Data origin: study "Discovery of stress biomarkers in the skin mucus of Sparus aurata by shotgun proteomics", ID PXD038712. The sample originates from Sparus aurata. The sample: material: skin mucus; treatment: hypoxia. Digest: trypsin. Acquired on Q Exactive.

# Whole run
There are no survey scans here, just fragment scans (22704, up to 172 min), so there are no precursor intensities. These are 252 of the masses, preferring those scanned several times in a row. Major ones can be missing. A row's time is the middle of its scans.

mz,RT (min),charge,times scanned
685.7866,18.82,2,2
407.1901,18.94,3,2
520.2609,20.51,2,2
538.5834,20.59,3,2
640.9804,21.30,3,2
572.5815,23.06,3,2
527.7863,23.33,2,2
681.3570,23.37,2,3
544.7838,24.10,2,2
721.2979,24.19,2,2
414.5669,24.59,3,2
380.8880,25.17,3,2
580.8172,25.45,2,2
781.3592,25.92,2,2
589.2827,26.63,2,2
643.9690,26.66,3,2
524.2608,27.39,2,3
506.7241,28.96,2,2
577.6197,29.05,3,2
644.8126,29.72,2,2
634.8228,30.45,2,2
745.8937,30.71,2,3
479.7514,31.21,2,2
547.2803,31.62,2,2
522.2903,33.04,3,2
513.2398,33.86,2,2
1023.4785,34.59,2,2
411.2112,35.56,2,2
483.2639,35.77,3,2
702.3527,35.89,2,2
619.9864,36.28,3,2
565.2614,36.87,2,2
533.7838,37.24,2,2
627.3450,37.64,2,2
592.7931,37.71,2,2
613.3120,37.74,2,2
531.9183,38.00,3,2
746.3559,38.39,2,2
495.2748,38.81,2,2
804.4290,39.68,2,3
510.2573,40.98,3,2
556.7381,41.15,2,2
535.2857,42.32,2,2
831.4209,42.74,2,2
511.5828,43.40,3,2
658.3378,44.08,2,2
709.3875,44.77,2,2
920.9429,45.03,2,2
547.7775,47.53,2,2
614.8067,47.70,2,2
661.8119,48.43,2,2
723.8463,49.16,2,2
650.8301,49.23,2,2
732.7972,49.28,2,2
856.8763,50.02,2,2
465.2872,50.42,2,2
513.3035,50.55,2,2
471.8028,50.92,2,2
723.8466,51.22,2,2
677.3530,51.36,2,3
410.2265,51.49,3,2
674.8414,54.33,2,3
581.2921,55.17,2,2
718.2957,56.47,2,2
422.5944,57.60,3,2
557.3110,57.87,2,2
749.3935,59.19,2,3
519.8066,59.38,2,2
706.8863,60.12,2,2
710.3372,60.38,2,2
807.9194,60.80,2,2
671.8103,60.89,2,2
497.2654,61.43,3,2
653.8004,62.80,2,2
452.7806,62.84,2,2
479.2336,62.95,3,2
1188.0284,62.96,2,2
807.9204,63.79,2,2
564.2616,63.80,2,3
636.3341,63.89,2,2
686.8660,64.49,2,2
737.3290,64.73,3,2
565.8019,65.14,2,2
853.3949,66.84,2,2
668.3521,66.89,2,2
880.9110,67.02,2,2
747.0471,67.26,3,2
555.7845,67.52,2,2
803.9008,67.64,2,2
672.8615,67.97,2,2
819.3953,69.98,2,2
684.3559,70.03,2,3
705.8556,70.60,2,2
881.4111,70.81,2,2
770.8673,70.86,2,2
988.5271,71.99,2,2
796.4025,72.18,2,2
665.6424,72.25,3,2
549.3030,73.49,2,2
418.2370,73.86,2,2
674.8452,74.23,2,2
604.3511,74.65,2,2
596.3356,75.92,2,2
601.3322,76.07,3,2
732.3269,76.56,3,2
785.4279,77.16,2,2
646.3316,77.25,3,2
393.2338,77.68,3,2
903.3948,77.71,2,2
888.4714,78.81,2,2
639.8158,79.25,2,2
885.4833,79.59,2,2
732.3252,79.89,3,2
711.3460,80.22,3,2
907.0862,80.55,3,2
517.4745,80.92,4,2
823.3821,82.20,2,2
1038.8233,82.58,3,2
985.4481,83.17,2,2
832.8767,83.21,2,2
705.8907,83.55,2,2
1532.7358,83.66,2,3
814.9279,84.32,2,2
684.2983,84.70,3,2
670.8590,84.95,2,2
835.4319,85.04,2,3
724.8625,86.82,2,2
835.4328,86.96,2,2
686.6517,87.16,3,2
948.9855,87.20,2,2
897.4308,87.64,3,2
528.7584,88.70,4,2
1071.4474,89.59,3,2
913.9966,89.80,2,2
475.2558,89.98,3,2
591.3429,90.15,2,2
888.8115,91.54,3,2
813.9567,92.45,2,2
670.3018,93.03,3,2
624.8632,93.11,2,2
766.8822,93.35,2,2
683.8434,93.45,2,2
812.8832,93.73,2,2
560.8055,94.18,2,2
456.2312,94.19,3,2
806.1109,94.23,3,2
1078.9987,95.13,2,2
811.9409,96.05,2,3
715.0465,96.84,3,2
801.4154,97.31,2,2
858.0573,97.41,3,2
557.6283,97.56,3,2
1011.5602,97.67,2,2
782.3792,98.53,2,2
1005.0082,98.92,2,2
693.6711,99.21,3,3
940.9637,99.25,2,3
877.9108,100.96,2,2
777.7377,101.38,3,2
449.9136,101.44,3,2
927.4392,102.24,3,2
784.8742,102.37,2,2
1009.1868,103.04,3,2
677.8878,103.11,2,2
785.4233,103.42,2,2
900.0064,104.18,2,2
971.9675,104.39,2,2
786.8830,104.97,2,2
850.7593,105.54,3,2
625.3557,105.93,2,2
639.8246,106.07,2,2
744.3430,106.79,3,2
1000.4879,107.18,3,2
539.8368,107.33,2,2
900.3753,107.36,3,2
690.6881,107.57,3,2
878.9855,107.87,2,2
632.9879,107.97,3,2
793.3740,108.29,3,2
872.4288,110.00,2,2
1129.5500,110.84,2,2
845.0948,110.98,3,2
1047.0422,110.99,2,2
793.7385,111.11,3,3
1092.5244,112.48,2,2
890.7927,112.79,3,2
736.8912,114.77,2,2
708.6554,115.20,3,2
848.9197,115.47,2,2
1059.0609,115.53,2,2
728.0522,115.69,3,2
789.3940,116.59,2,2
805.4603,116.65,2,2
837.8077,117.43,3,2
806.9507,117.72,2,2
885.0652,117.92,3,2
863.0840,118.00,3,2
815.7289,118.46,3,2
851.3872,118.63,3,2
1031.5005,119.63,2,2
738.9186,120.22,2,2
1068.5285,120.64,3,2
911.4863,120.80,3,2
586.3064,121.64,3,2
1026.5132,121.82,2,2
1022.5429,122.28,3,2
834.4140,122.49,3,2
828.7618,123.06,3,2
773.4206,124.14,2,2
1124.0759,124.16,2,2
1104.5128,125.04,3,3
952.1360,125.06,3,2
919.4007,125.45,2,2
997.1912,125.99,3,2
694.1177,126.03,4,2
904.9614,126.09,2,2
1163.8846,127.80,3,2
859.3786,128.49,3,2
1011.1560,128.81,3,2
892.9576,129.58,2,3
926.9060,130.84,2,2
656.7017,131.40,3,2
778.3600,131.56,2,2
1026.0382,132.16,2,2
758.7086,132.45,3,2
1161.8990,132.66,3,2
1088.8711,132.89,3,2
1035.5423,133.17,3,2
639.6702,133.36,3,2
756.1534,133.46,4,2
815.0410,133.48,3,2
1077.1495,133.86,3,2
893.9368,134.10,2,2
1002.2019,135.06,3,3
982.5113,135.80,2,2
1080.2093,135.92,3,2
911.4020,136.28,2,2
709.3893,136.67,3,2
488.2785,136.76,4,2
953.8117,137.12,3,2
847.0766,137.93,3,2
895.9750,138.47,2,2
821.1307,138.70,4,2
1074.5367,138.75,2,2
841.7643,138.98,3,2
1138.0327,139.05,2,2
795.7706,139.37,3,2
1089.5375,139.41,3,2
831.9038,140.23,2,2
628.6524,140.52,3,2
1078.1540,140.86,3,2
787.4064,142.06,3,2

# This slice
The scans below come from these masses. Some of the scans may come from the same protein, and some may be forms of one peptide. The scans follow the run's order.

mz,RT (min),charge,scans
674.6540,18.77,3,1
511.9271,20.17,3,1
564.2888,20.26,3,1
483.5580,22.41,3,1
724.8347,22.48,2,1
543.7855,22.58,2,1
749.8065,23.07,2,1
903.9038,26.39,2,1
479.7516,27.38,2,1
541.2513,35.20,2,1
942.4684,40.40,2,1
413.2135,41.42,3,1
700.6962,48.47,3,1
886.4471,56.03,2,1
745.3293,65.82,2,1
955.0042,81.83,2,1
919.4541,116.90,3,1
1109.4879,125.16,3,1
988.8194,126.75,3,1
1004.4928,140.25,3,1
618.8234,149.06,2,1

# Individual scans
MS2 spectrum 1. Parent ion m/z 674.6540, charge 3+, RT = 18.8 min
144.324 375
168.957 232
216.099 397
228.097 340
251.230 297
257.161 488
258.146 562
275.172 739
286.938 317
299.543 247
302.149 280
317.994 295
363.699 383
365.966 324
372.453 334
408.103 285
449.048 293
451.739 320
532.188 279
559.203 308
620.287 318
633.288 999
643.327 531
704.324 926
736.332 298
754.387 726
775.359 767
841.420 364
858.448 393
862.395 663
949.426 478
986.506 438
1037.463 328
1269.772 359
Proposed peptides: {"RSSRPSVSQ(deam)SSSAAGDADQK": "strong, 85%"}
Source protein: Rho GTPase activating protein 27 (ARHGAP27, A0A671YAS6)
What each peak is: 257.161 y2-H2O, 258.146 y2-NH3, 275.172 y2, 633.288 y6, 704.324 y7, 775.359 y8, 862.395 y9, 949.426 y10, 986.506 b9

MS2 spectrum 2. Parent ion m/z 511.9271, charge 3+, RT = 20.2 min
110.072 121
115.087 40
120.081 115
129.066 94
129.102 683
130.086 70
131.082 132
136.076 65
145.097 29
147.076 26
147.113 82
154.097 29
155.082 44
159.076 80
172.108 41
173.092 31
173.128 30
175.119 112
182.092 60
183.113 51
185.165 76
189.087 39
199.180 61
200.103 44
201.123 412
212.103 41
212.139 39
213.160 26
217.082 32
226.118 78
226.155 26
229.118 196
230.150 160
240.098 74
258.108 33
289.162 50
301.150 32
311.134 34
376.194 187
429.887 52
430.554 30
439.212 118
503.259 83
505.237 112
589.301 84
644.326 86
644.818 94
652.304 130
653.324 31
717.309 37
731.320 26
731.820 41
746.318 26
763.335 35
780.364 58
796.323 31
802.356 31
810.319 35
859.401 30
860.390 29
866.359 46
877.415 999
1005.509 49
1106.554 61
Proposed peptides: {"VEQATKPQFESGGR": "very strong, 99%"}
Source protein: RNA binding motif protein X-linked (rbmx, A0A671UZJ1)
What each peak is: 120.081 F immonium, 145.097 internal AT-CO, 155.082 internal AT-H2O, 172.108 internal QA-CO, 173.092 internal AT, 175.119 y1, 189.087 internal ES-CO, 200.103 internal QA, 201.123 a2, 212.139 internal TK-H2O, 217.082 internal ES, 226.118 internal PQ, 226.155 internal KP, 229.118 b2, 230.150 internal TK, 240.098 internal EQ-H2O, 258.108 internal EQ, 289.162 y3, 301.150 internal QAT, 376.194 y4, 439.212 y8++, 503.259 y9++, 505.237 y5, 589.301 y11++, 644.326 y12-H2O++, 644.818 y12-NH3++, 652.304 y6, 763.335 y7-NH3, 780.364 y7, 859.401 y8-H2O, 860.390 y8-NH3, 877.415 y8, 1005.509 y9, 1106.554 y10

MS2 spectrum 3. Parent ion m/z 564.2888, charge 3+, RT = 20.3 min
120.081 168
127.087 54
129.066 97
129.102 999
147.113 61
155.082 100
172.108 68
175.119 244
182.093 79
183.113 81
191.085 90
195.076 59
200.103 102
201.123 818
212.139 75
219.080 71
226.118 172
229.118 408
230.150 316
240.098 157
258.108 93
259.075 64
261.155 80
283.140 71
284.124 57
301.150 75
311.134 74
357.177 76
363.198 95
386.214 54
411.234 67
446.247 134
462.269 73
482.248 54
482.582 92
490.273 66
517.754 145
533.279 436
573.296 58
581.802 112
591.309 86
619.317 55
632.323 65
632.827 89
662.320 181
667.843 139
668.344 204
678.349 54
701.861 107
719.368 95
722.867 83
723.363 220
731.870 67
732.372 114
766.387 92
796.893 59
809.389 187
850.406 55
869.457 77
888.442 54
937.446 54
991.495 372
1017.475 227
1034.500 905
Relative to scan 2, the neutral mass is about 157.09 Da heavier. The peaks in common include scan 2's b2 and y1. Shifted by that mass: that scan's y3 to 446.247 (y4 here), y4 to 533.279 (y5 here), y5 to 662.320 (y6 here), y6 to 809.389 (y7 here), y7 to 937.446 (y8 here).
Proposed peptides: {"VEQATKPQFESGGR(cit)R": "strong, 90%"}
Source protein: RNA binding motif protein X-linked (rbmx, A0A671UZJ1)
What each peak is: 120.081 F immonium, 172.108 internal QA-CO, 175.119 y1, 200.103 internal QA, 201.123 a2, 212.139 internal TK-H2O, 226.118 internal PQ, 229.118 b2, 230.150 internal TK, 240.098 internal EQ-H2O, 258.108 internal EQ, 283.140 internal QAT-H2O, 301.150 internal QAT, 357.177 b3, 446.247 y4, 517.754 y9++, 533.279 y5, 581.802 y10++, 632.323 y11++, 632.827 y11++ isotope, 662.320 y6, 667.843 y12++, 668.344 y12++ isotope, 722.867 y13-H2O++, 723.363 y13-NH3++, 731.870 y13++, 732.372 y13++ isotope, 809.389 y7, 937.446 y8, 1017.475 y9-NH3, 1034.500 y9

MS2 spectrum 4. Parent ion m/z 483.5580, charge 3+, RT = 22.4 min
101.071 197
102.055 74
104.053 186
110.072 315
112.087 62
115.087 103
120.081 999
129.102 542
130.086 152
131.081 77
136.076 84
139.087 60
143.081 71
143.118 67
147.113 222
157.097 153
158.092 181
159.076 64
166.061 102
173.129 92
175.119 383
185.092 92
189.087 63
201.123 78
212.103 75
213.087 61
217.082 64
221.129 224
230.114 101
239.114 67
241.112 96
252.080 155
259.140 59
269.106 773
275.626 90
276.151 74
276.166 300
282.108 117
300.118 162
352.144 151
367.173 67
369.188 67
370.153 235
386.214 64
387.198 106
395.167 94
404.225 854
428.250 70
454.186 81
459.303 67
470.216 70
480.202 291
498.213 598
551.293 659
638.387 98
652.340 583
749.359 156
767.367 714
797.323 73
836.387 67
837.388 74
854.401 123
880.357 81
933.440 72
Proposed peptides: {"MHTQPSDTFQTR": "very strong, 99%"}
Source protein: GTP:AMP phosphotransferase AK3, mitochondrial (AK4, A0A671VDT3)
What each peak is: 101.071 Q immonium, 104.053 M immonium, 110.072 H immonium, 112.087 R-NH3 immonium, 120.081 F immonium, 157.097 internal PS-CO, 158.092 y1-NH3, 175.119 y1, 185.092 internal PS, 189.087 internal DT-CO, 212.103 internal TQ-H2O, 217.082 internal DT, 230.114 internal TQ, 239.114 internal HT, 241.112 a2, 259.140 y2-NH3, 269.106 b2, 276.151 y4++, 276.166 y2, 282.108 internal PSD-H2O, 300.118 internal PSD, 352.144 b3-H2O, 367.173 internal HTQ, 370.153 b3, 386.214 y3-H2O, 387.198 y3-NH3, 404.225 y3, 470.216 a4, 480.202 b4-H2O, 498.213 b4, 551.293 y4, 652.340 y5, 749.359 y6-H2O, 767.367 y6, 797.323 b7, 836.387 y7-H2O, 854.401 y7, 880.357 b8-H2O, 933.440 y8-H2O

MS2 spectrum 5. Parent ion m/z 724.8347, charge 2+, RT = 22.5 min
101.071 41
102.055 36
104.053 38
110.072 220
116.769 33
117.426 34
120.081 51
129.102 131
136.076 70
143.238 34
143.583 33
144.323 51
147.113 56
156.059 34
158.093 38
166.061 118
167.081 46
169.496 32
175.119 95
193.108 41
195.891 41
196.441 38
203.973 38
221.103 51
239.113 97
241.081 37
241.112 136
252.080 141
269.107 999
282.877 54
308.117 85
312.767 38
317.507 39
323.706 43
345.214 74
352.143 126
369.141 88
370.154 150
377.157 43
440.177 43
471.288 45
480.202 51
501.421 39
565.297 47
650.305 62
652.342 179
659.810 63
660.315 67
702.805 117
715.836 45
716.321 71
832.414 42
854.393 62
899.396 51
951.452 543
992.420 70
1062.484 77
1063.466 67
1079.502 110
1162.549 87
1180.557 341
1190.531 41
Same neutral mass as scan 4, at another charge and at about the same time. The peaks in common include that scan's b2, b3, y1, y5 and y7.
Proposed peptides: {"MHTQPSDTFQTR": "very strong, 99%"}
Source protein: GTP:AMP phosphotransferase AK3, mitochondrial (AK4, A0A671VDT3)
What each peak is: 101.071 Q immonium, 104.053 M immonium, 110.072 H immonium, 120.081 F immonium, 158.093 y1-NH3, 175.119 y1, 221.103 internal HT-H2O, 239.113 internal HT, 241.112 a2, 269.107 b2, 352.143 b3-H2O, 370.154 b3, 480.202 b4-H2O, 650.305 y11-H2O++, 652.342 y5, 716.321 precursor-NH3++, 854.393 y7, 951.452 y8, 1062.484 y9-NH3, 1079.502 y9, 1162.549 y10-H2O, 1180.557 y10

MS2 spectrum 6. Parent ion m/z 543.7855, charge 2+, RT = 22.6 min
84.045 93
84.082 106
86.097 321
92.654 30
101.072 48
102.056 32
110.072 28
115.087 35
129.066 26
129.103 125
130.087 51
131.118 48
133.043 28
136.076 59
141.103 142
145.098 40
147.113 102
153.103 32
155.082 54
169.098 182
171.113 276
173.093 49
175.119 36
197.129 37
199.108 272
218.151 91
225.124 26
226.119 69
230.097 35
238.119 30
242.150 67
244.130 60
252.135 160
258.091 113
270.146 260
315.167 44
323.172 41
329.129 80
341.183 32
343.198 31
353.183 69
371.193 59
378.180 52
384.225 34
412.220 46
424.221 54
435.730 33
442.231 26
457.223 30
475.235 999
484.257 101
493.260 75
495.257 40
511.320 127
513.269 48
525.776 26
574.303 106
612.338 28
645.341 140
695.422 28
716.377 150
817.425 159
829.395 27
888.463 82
Proposed peptides: {"TPATAAVPC(cam)AK": "very strong, 99%"}
Source protein: Eukaryotic translation elongation factor 1 delta a (guanine nucleotide exchange protein) (eef1da, A0A671VK19)
What each peak is: 84.082 K-NH3 immonium, 129.103 y1-H2O, 130.087 y1-NH3, 133.043 C(cam) immonium, 141.103 internal PA-CO, 145.098 internal AT-CO, 147.113 y1, 155.082 internal AT-H2O, 169.098 internal PA, 171.113 a2, 173.093 internal AT, 197.129 internal VP, 199.108 b2, 218.151 y2, 226.119 internal ATA-H2O, 230.097 internal PC(cam)-CO, 242.150 a3, 244.130 internal ATA, 252.135 b3-H2O, 258.091 internal PC(cam), 270.146 b3, 315.167 internal ATAA, 323.172 y6++, 329.129 internal PC(cam)A, 341.183 internal PATA, 343.198 a4, 353.183 b4-H2O, 371.193 b4, 378.180 y3, 412.220 internal PATAA, 424.221 b5-H2O, 435.730 y9-H2O++, 442.231 b5, 457.223 y4-H2O, 475.235 y4, 484.257 y10-H2O++, 493.260 y10++, 495.257 b6-H2O, 513.269 b6, 574.303 y5, 612.338 b7, 645.341 y6, 716.377 y7, 817.425 y8, 888.463 y9

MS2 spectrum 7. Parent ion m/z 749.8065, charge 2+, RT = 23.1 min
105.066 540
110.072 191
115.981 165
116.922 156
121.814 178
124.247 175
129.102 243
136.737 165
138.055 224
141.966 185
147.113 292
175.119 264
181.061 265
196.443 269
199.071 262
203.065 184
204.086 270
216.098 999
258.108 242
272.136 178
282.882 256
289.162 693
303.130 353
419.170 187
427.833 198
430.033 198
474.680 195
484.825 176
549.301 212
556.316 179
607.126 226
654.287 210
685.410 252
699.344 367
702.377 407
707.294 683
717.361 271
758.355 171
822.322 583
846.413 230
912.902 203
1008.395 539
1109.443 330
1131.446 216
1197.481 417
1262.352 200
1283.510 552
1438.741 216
Proposed peptides: {"SQSSTWDSSEDNR": "very strong, 99%"}
Source protein: Echinoderm microtubule-associated protein-like 4 (LOC115597163, A0A671XS99)
What each peak is: 175.119 y1, 199.071 b2-NH3, 216.098 b2, 272.136 y2-NH3, 289.162 y2, 303.130 b3, 707.294 y6, 822.322 y7, 1008.395 y8, 1109.443 y9, 1283.510 y11

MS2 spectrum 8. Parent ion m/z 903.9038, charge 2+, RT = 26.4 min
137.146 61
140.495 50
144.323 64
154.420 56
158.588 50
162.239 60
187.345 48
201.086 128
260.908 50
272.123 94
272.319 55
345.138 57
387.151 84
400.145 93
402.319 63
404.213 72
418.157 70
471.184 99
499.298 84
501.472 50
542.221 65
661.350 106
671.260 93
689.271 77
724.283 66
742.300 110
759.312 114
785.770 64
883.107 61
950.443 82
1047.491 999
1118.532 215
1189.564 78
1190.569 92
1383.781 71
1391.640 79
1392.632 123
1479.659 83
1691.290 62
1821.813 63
Proposed peptides: {"AEAGSSDAAPSSDGSLDAAK": "strong, 90%"}
Source protein: General vesicular transport factor p115 (USO1, A0A671WMY0)
What each peak is: 201.086 b2, 272.123 b3, 345.138 internal EAGS, 387.151 internal PSSD, 404.213 y4, 661.350 y7, 671.260 b8-H2O, 689.271 b8, 742.300 b9-H2O, 950.443 y10, 1047.491 y11, 1118.532 y12, 1189.564 y13, 1190.569 y13 isotope

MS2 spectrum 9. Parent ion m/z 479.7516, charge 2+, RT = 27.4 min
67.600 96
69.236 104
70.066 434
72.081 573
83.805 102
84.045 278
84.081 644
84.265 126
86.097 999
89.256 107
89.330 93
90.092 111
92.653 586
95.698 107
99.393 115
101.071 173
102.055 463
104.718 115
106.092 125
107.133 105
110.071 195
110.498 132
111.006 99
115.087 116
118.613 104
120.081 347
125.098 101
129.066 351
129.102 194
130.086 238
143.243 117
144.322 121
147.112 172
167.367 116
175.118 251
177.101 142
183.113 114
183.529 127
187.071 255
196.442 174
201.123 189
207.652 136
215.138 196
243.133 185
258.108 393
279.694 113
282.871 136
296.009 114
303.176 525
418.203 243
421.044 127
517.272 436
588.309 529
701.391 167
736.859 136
Proposed peptides: {"AGELAVDAGR": "very strong, 99%"}
Source protein: GTPase IMAP family member 4-like (LOC115595766, A0A671XD59)
What each peak is: 72.081 V immonium, 84.045 E-H2O immonium, 86.097 L/I immonium, 101.071 a2, 102.055 E immonium, 129.066 b2, 175.118 y1, 258.108 b3, 303.176 y3, 418.203 y4, 517.272 y5, 588.309 y6, 701.391 y7

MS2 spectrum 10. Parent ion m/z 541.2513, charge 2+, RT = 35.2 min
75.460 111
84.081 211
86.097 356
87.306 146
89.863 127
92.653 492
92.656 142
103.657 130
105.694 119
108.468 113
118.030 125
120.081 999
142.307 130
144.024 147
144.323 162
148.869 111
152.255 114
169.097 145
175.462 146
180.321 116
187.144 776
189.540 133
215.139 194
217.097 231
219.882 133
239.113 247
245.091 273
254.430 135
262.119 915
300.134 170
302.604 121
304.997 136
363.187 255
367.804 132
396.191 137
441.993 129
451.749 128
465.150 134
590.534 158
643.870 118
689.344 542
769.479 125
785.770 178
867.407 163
Proposed peptides: {"FNMPASAESK": "strong, 90%"}
Source protein: SAP domain containing ribonucleoprotein (sarnp, A0A671UZE3)
What each peak is: 84.081 K-NH3 immonium, 120.081 F immonium, 245.091 b2-NH3, 262.119 b2, 363.187 y3, 689.344 y7

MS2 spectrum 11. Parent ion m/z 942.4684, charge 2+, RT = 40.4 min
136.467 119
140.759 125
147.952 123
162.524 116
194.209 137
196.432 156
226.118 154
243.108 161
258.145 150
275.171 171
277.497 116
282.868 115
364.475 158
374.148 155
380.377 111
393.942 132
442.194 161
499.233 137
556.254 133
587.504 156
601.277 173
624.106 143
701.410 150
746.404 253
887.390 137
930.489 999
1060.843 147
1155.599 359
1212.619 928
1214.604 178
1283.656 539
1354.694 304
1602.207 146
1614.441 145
Proposed peptides: {"GVMGGQAAGPQPSGAETIQK": "strong, 90%"}
Source protein: General vesicular transport factor p115 (USO1, A0A671WMY0)
What each peak is: 226.118 internal PQ, 243.108 internal GGQ, 258.145 y2-NH3, 275.171 y2, 374.148 internal MGGQ, 442.194 internal PSGAE, 601.277 b7, 746.404 y7, 930.489 y9, 1155.599 y11, 1212.619 y12, 1283.656 y13, 1354.694 y14

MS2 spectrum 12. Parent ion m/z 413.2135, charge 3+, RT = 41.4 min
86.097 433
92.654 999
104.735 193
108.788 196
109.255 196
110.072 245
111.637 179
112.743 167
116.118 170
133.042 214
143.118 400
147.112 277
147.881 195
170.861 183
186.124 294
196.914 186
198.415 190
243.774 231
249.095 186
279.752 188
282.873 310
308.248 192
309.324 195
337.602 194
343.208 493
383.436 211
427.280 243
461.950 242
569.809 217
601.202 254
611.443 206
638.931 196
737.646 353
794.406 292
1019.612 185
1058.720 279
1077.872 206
Proposed peptides: not identified

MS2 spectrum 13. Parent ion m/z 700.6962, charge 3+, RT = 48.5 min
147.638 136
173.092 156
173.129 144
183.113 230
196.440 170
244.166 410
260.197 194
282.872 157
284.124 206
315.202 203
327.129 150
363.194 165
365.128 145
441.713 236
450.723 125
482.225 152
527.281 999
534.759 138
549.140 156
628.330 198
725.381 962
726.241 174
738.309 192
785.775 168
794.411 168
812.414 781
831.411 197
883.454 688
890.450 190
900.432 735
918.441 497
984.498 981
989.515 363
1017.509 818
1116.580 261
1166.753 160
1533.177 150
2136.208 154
Proposed peptides: {"TARPFGGGSSVVTASPTPDAPK": "very strong, 99%"}
Source protein: PDZ and LIM domain 5b (PDLIM5, A0A671XU18)
What each peak is: 173.092 b2, 244.166 y2, 284.124 internal PDA, 315.202 y3, 363.194 y7++, 450.723 b10-H2O++, 482.225 internal PTPDA, 527.281 y5, 628.330 y6, 725.381 y7, 794.411 y8-H2O, 812.414 y8, 831.411 b9, 883.454 y9, 890.450 a10, 900.432 b10-H2O, 918.441 b10, 984.498 y10, 989.515 a11, 1017.509 b11, 1116.580 b12

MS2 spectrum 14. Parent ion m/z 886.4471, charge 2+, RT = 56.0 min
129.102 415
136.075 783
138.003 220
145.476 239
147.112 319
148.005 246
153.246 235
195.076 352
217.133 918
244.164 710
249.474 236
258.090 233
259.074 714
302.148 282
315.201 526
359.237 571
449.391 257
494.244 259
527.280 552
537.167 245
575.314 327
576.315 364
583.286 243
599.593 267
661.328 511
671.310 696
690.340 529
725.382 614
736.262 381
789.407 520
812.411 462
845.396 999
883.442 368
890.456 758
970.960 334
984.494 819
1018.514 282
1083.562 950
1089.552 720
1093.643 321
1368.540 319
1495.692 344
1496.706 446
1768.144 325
Relative to scan 13, the neutral mass is about 328.19 Da lighter. The peaks in common include that scan's y2, y3, y5, y7, y8, y9 and y10.
Proposed peptides: {"PFGGGSSVVTASPTPDAPK": "very strong, 99%"}
Source protein: PDZ and LIM domain 5b (PDLIM5, A0A671XU18)
What each peak is: 129.102 y1-H2O, 147.112 y1, 217.133 a2, 244.164 y2, 302.148 b3, 315.201 y3, 527.280 y5, 671.310 b8-H2O, 725.382 y7, 812.411 y8, 883.442 y9, 984.494 y10, 1083.562 y11

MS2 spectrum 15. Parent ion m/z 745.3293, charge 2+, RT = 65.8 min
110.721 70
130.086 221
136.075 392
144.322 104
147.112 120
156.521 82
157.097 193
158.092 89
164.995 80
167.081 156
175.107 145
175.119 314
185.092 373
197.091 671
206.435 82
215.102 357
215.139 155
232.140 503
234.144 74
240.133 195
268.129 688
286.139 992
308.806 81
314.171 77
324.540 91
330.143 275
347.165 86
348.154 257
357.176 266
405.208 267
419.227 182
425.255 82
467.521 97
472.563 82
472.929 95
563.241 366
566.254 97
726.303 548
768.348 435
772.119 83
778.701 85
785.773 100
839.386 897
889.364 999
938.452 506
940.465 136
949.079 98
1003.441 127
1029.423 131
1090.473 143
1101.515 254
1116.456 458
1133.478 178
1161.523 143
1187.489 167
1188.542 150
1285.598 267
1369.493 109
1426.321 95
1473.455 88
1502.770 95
Proposed peptides: unidentified

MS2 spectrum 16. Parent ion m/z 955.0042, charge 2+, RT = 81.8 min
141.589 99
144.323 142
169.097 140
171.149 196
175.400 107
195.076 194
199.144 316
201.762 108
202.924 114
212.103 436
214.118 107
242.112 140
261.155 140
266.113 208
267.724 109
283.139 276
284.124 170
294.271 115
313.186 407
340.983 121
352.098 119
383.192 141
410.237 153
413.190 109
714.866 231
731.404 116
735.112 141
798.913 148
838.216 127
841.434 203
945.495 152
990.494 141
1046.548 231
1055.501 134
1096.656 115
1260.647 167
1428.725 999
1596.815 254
Proposed peptides: {"VVNPAPADVTSQGLDALNK": "strong, 90%"}
Source protein: Catechol-O-methyltransferase domain containing 1 (COMTD1, A0A671X132)
What each peak is: 169.097 internal PA, 171.149 a2, 199.144 b2, 212.103 internal NP, 214.118 internal VN, 261.155 y2, 283.139 internal NPA, 284.124 internal PAD, 313.186 b3, 383.192 internal PADV, 410.237 b4, 714.866 y14++, 798.913 y16++, 841.434 y8-NH3, 945.495 y9, 1046.548 y10, 1260.647 y12, 1428.725 y14, 1596.815 y16

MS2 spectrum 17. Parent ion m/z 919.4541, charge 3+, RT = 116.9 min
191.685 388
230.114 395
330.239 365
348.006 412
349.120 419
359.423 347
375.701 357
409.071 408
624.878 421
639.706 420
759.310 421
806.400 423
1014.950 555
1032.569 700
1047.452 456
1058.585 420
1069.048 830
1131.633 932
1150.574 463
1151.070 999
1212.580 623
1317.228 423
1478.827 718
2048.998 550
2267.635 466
Proposed peptides: {"QAAWYPSETDEPHLVLLTSDNTIR": "strong, 90%"}
Source protein: Nucleoporin 88 (NUP88, A0A671XLS3)
What each peak is: 806.400 y7, 1032.569 y9, 1069.048 y19++, 1131.633 y10, 1150.574 y20++, 1151.070 y20++ isotope, 1478.827 y13

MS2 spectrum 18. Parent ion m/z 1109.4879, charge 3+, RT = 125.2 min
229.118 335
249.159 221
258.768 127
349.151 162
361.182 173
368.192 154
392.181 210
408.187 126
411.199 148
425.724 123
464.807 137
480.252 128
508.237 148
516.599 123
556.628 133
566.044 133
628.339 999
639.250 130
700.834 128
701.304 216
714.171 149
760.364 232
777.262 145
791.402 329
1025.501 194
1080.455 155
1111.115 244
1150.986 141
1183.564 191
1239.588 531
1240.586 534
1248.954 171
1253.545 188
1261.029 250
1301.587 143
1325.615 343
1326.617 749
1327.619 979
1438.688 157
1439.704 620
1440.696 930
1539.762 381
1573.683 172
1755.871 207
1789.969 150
Proposed peptides: unidentified
Several fragments fit a peptide of similar m/z: DLYANTVLSGGTTMYPGIADR, 2+, precursor 1108.04. Ions: 229.118 b2, 361.182 y3, 392.181 b3, 628.339 y6, 791.402 y7, 1325.615 y13

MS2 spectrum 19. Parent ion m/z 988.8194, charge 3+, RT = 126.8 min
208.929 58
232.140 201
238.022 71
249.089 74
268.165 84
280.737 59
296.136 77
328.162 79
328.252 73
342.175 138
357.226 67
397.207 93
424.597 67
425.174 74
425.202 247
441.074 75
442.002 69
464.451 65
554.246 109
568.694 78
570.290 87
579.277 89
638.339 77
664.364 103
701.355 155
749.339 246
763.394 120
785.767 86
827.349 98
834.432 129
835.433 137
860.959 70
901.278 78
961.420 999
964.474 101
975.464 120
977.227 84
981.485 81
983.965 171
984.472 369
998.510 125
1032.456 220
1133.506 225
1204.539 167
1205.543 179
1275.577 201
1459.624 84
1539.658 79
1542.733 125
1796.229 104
Proposed peptides: {"VNNLLDSLEPPTEPGLAATAPDSESVDGR": "strong, 90%"}
Source protein: Trafficking from ER to golgi regulator (TFG, A0A671V126)
What each peak is: 232.140 y2, 268.165 internal PGL, 328.162 b3, 342.175 internal NNL, 397.207 internal EPGL, 425.202 internal EPPT, 579.277 internal PPTEPG, 749.339 y7, 961.420 y9, 975.464 y20-NH3++, 981.485 b9-NH3, 983.965 y20++, 984.472 y20++ isotope, 998.510 b9, 1032.456 y10, 1133.506 y11, 1204.539 y12, 1205.543 y12 isotope, 1275.577 y13, 1542.733 y16

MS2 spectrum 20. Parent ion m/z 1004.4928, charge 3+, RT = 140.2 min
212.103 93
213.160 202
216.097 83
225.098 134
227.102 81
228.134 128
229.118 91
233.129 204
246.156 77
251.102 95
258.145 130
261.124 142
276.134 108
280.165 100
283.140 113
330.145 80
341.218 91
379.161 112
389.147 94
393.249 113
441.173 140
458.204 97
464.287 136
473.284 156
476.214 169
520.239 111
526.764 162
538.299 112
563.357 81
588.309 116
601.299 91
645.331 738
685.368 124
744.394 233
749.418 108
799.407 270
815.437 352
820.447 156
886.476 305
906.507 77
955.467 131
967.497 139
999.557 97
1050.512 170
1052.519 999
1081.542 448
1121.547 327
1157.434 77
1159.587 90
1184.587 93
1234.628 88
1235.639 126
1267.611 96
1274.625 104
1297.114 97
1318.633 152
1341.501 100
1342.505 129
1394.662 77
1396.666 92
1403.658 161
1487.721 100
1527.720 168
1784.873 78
Proposed peptides: {"HTSLVFNPANPETSIEDC(cam)LAAVGDQVAR": "very strong, 99%"}
Source protein: BCL2 like 13 (bcl2l13, A0A671UDI9)
What each peak is: 228.134 internal AVG, 246.156 y2, 283.140 internal NPA, 389.147 internal DC(cam)L, 473.284 y4, 538.299 b5, 588.309 y5, 645.331 y6, 685.368 b6, 744.394 y7, 799.407 b7, 815.437 y8, 886.476 y9, 967.497 b9, 999.557 y10, 1081.542 b10, 1159.587 y11, 1274.625 y12, 1403.658 y13
Probably co-isolated: VLVQMEPSESYEVIHYIPAPSLPYSQPGSC(cam)YTLVR, 4+, precursor 1003.25. Ions: 213.160 b2, 955.467 y8, 1052.519 y9, 1267.611 y11, 1527.720 y13

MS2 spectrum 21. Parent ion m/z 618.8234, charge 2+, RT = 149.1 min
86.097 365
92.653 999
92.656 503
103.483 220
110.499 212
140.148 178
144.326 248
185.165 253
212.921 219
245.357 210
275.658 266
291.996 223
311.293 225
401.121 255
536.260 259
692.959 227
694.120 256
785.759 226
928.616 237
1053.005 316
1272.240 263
Proposed peptides: no reliable match

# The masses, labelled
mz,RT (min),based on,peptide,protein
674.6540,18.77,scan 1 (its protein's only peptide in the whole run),RSSRPSVSQ(deam)SSSAAGDADQK,ARHGAP27 (rests on one peptide)
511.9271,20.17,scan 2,VEQATKPQFESGGR,rbmx
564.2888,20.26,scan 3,VEQATKPQFESGGR(cit)R,rbmx
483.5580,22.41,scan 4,MHTQPSDTFQTR,AK4
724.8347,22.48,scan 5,MHTQPSDTFQTR,AK4
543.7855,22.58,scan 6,TPATAAVPC(cam)AK,eef1da
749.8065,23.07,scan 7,SQSSTWDSSEDNR,Echinoderm microtubule-associated protein-like 4 (A0A671XS99)
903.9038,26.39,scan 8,AEAGSSDAAPSSDGSLDAAK,USO1
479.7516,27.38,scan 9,AGELAVDAGR,GTPase IMAP family member 4-like (A0A671XD59)
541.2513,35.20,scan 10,FNMPASAESK,sarnp
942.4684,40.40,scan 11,GVMGGQAAGPQPSGAETIQK,USO1
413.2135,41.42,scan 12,unknown,-
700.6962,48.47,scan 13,TARPFGGGSSVVTASPTPDAPK,PDLIM5
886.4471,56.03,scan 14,PFGGGSSVVTASPTPDAPK,PDLIM5
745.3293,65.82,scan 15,unknown,-
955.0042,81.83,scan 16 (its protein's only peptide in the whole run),VVNPAPADVTSQGLDALNK,COMTD1 (rests on one peptide)
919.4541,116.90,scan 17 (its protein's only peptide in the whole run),QAAWYPSETDEPHLVLLTSDNTIR,NUP88 (rests on one peptide)
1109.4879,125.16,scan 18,unknown,-
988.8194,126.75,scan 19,VNNLLDSLEPPTEPGLAATAPDSESVDGR,TFG
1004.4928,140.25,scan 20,HTSLVFNPANPETSIEDC(cam)LAAVGDQVAR,bcl2l13
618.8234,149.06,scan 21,unknown,-

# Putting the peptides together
- Scans 2 and 3: 2 peptides of RNA binding motif protein X-linked (rbmx, A0A671UZJ1). These scans cover residues 81-95 of its 392 residues.
- Scans 8 and 11: 2 peptides of General vesicular transport factor p115 (USO1, A0A671WMY0). These scans cover residues 6-25 and 832-851 of its 967 residues.
- Scans 13 and 14: 2 peptides of PDZ and LIM domain 5b (PDLIM5, A0A671XU18). These scans cover residues 130-151 of its 628 residues.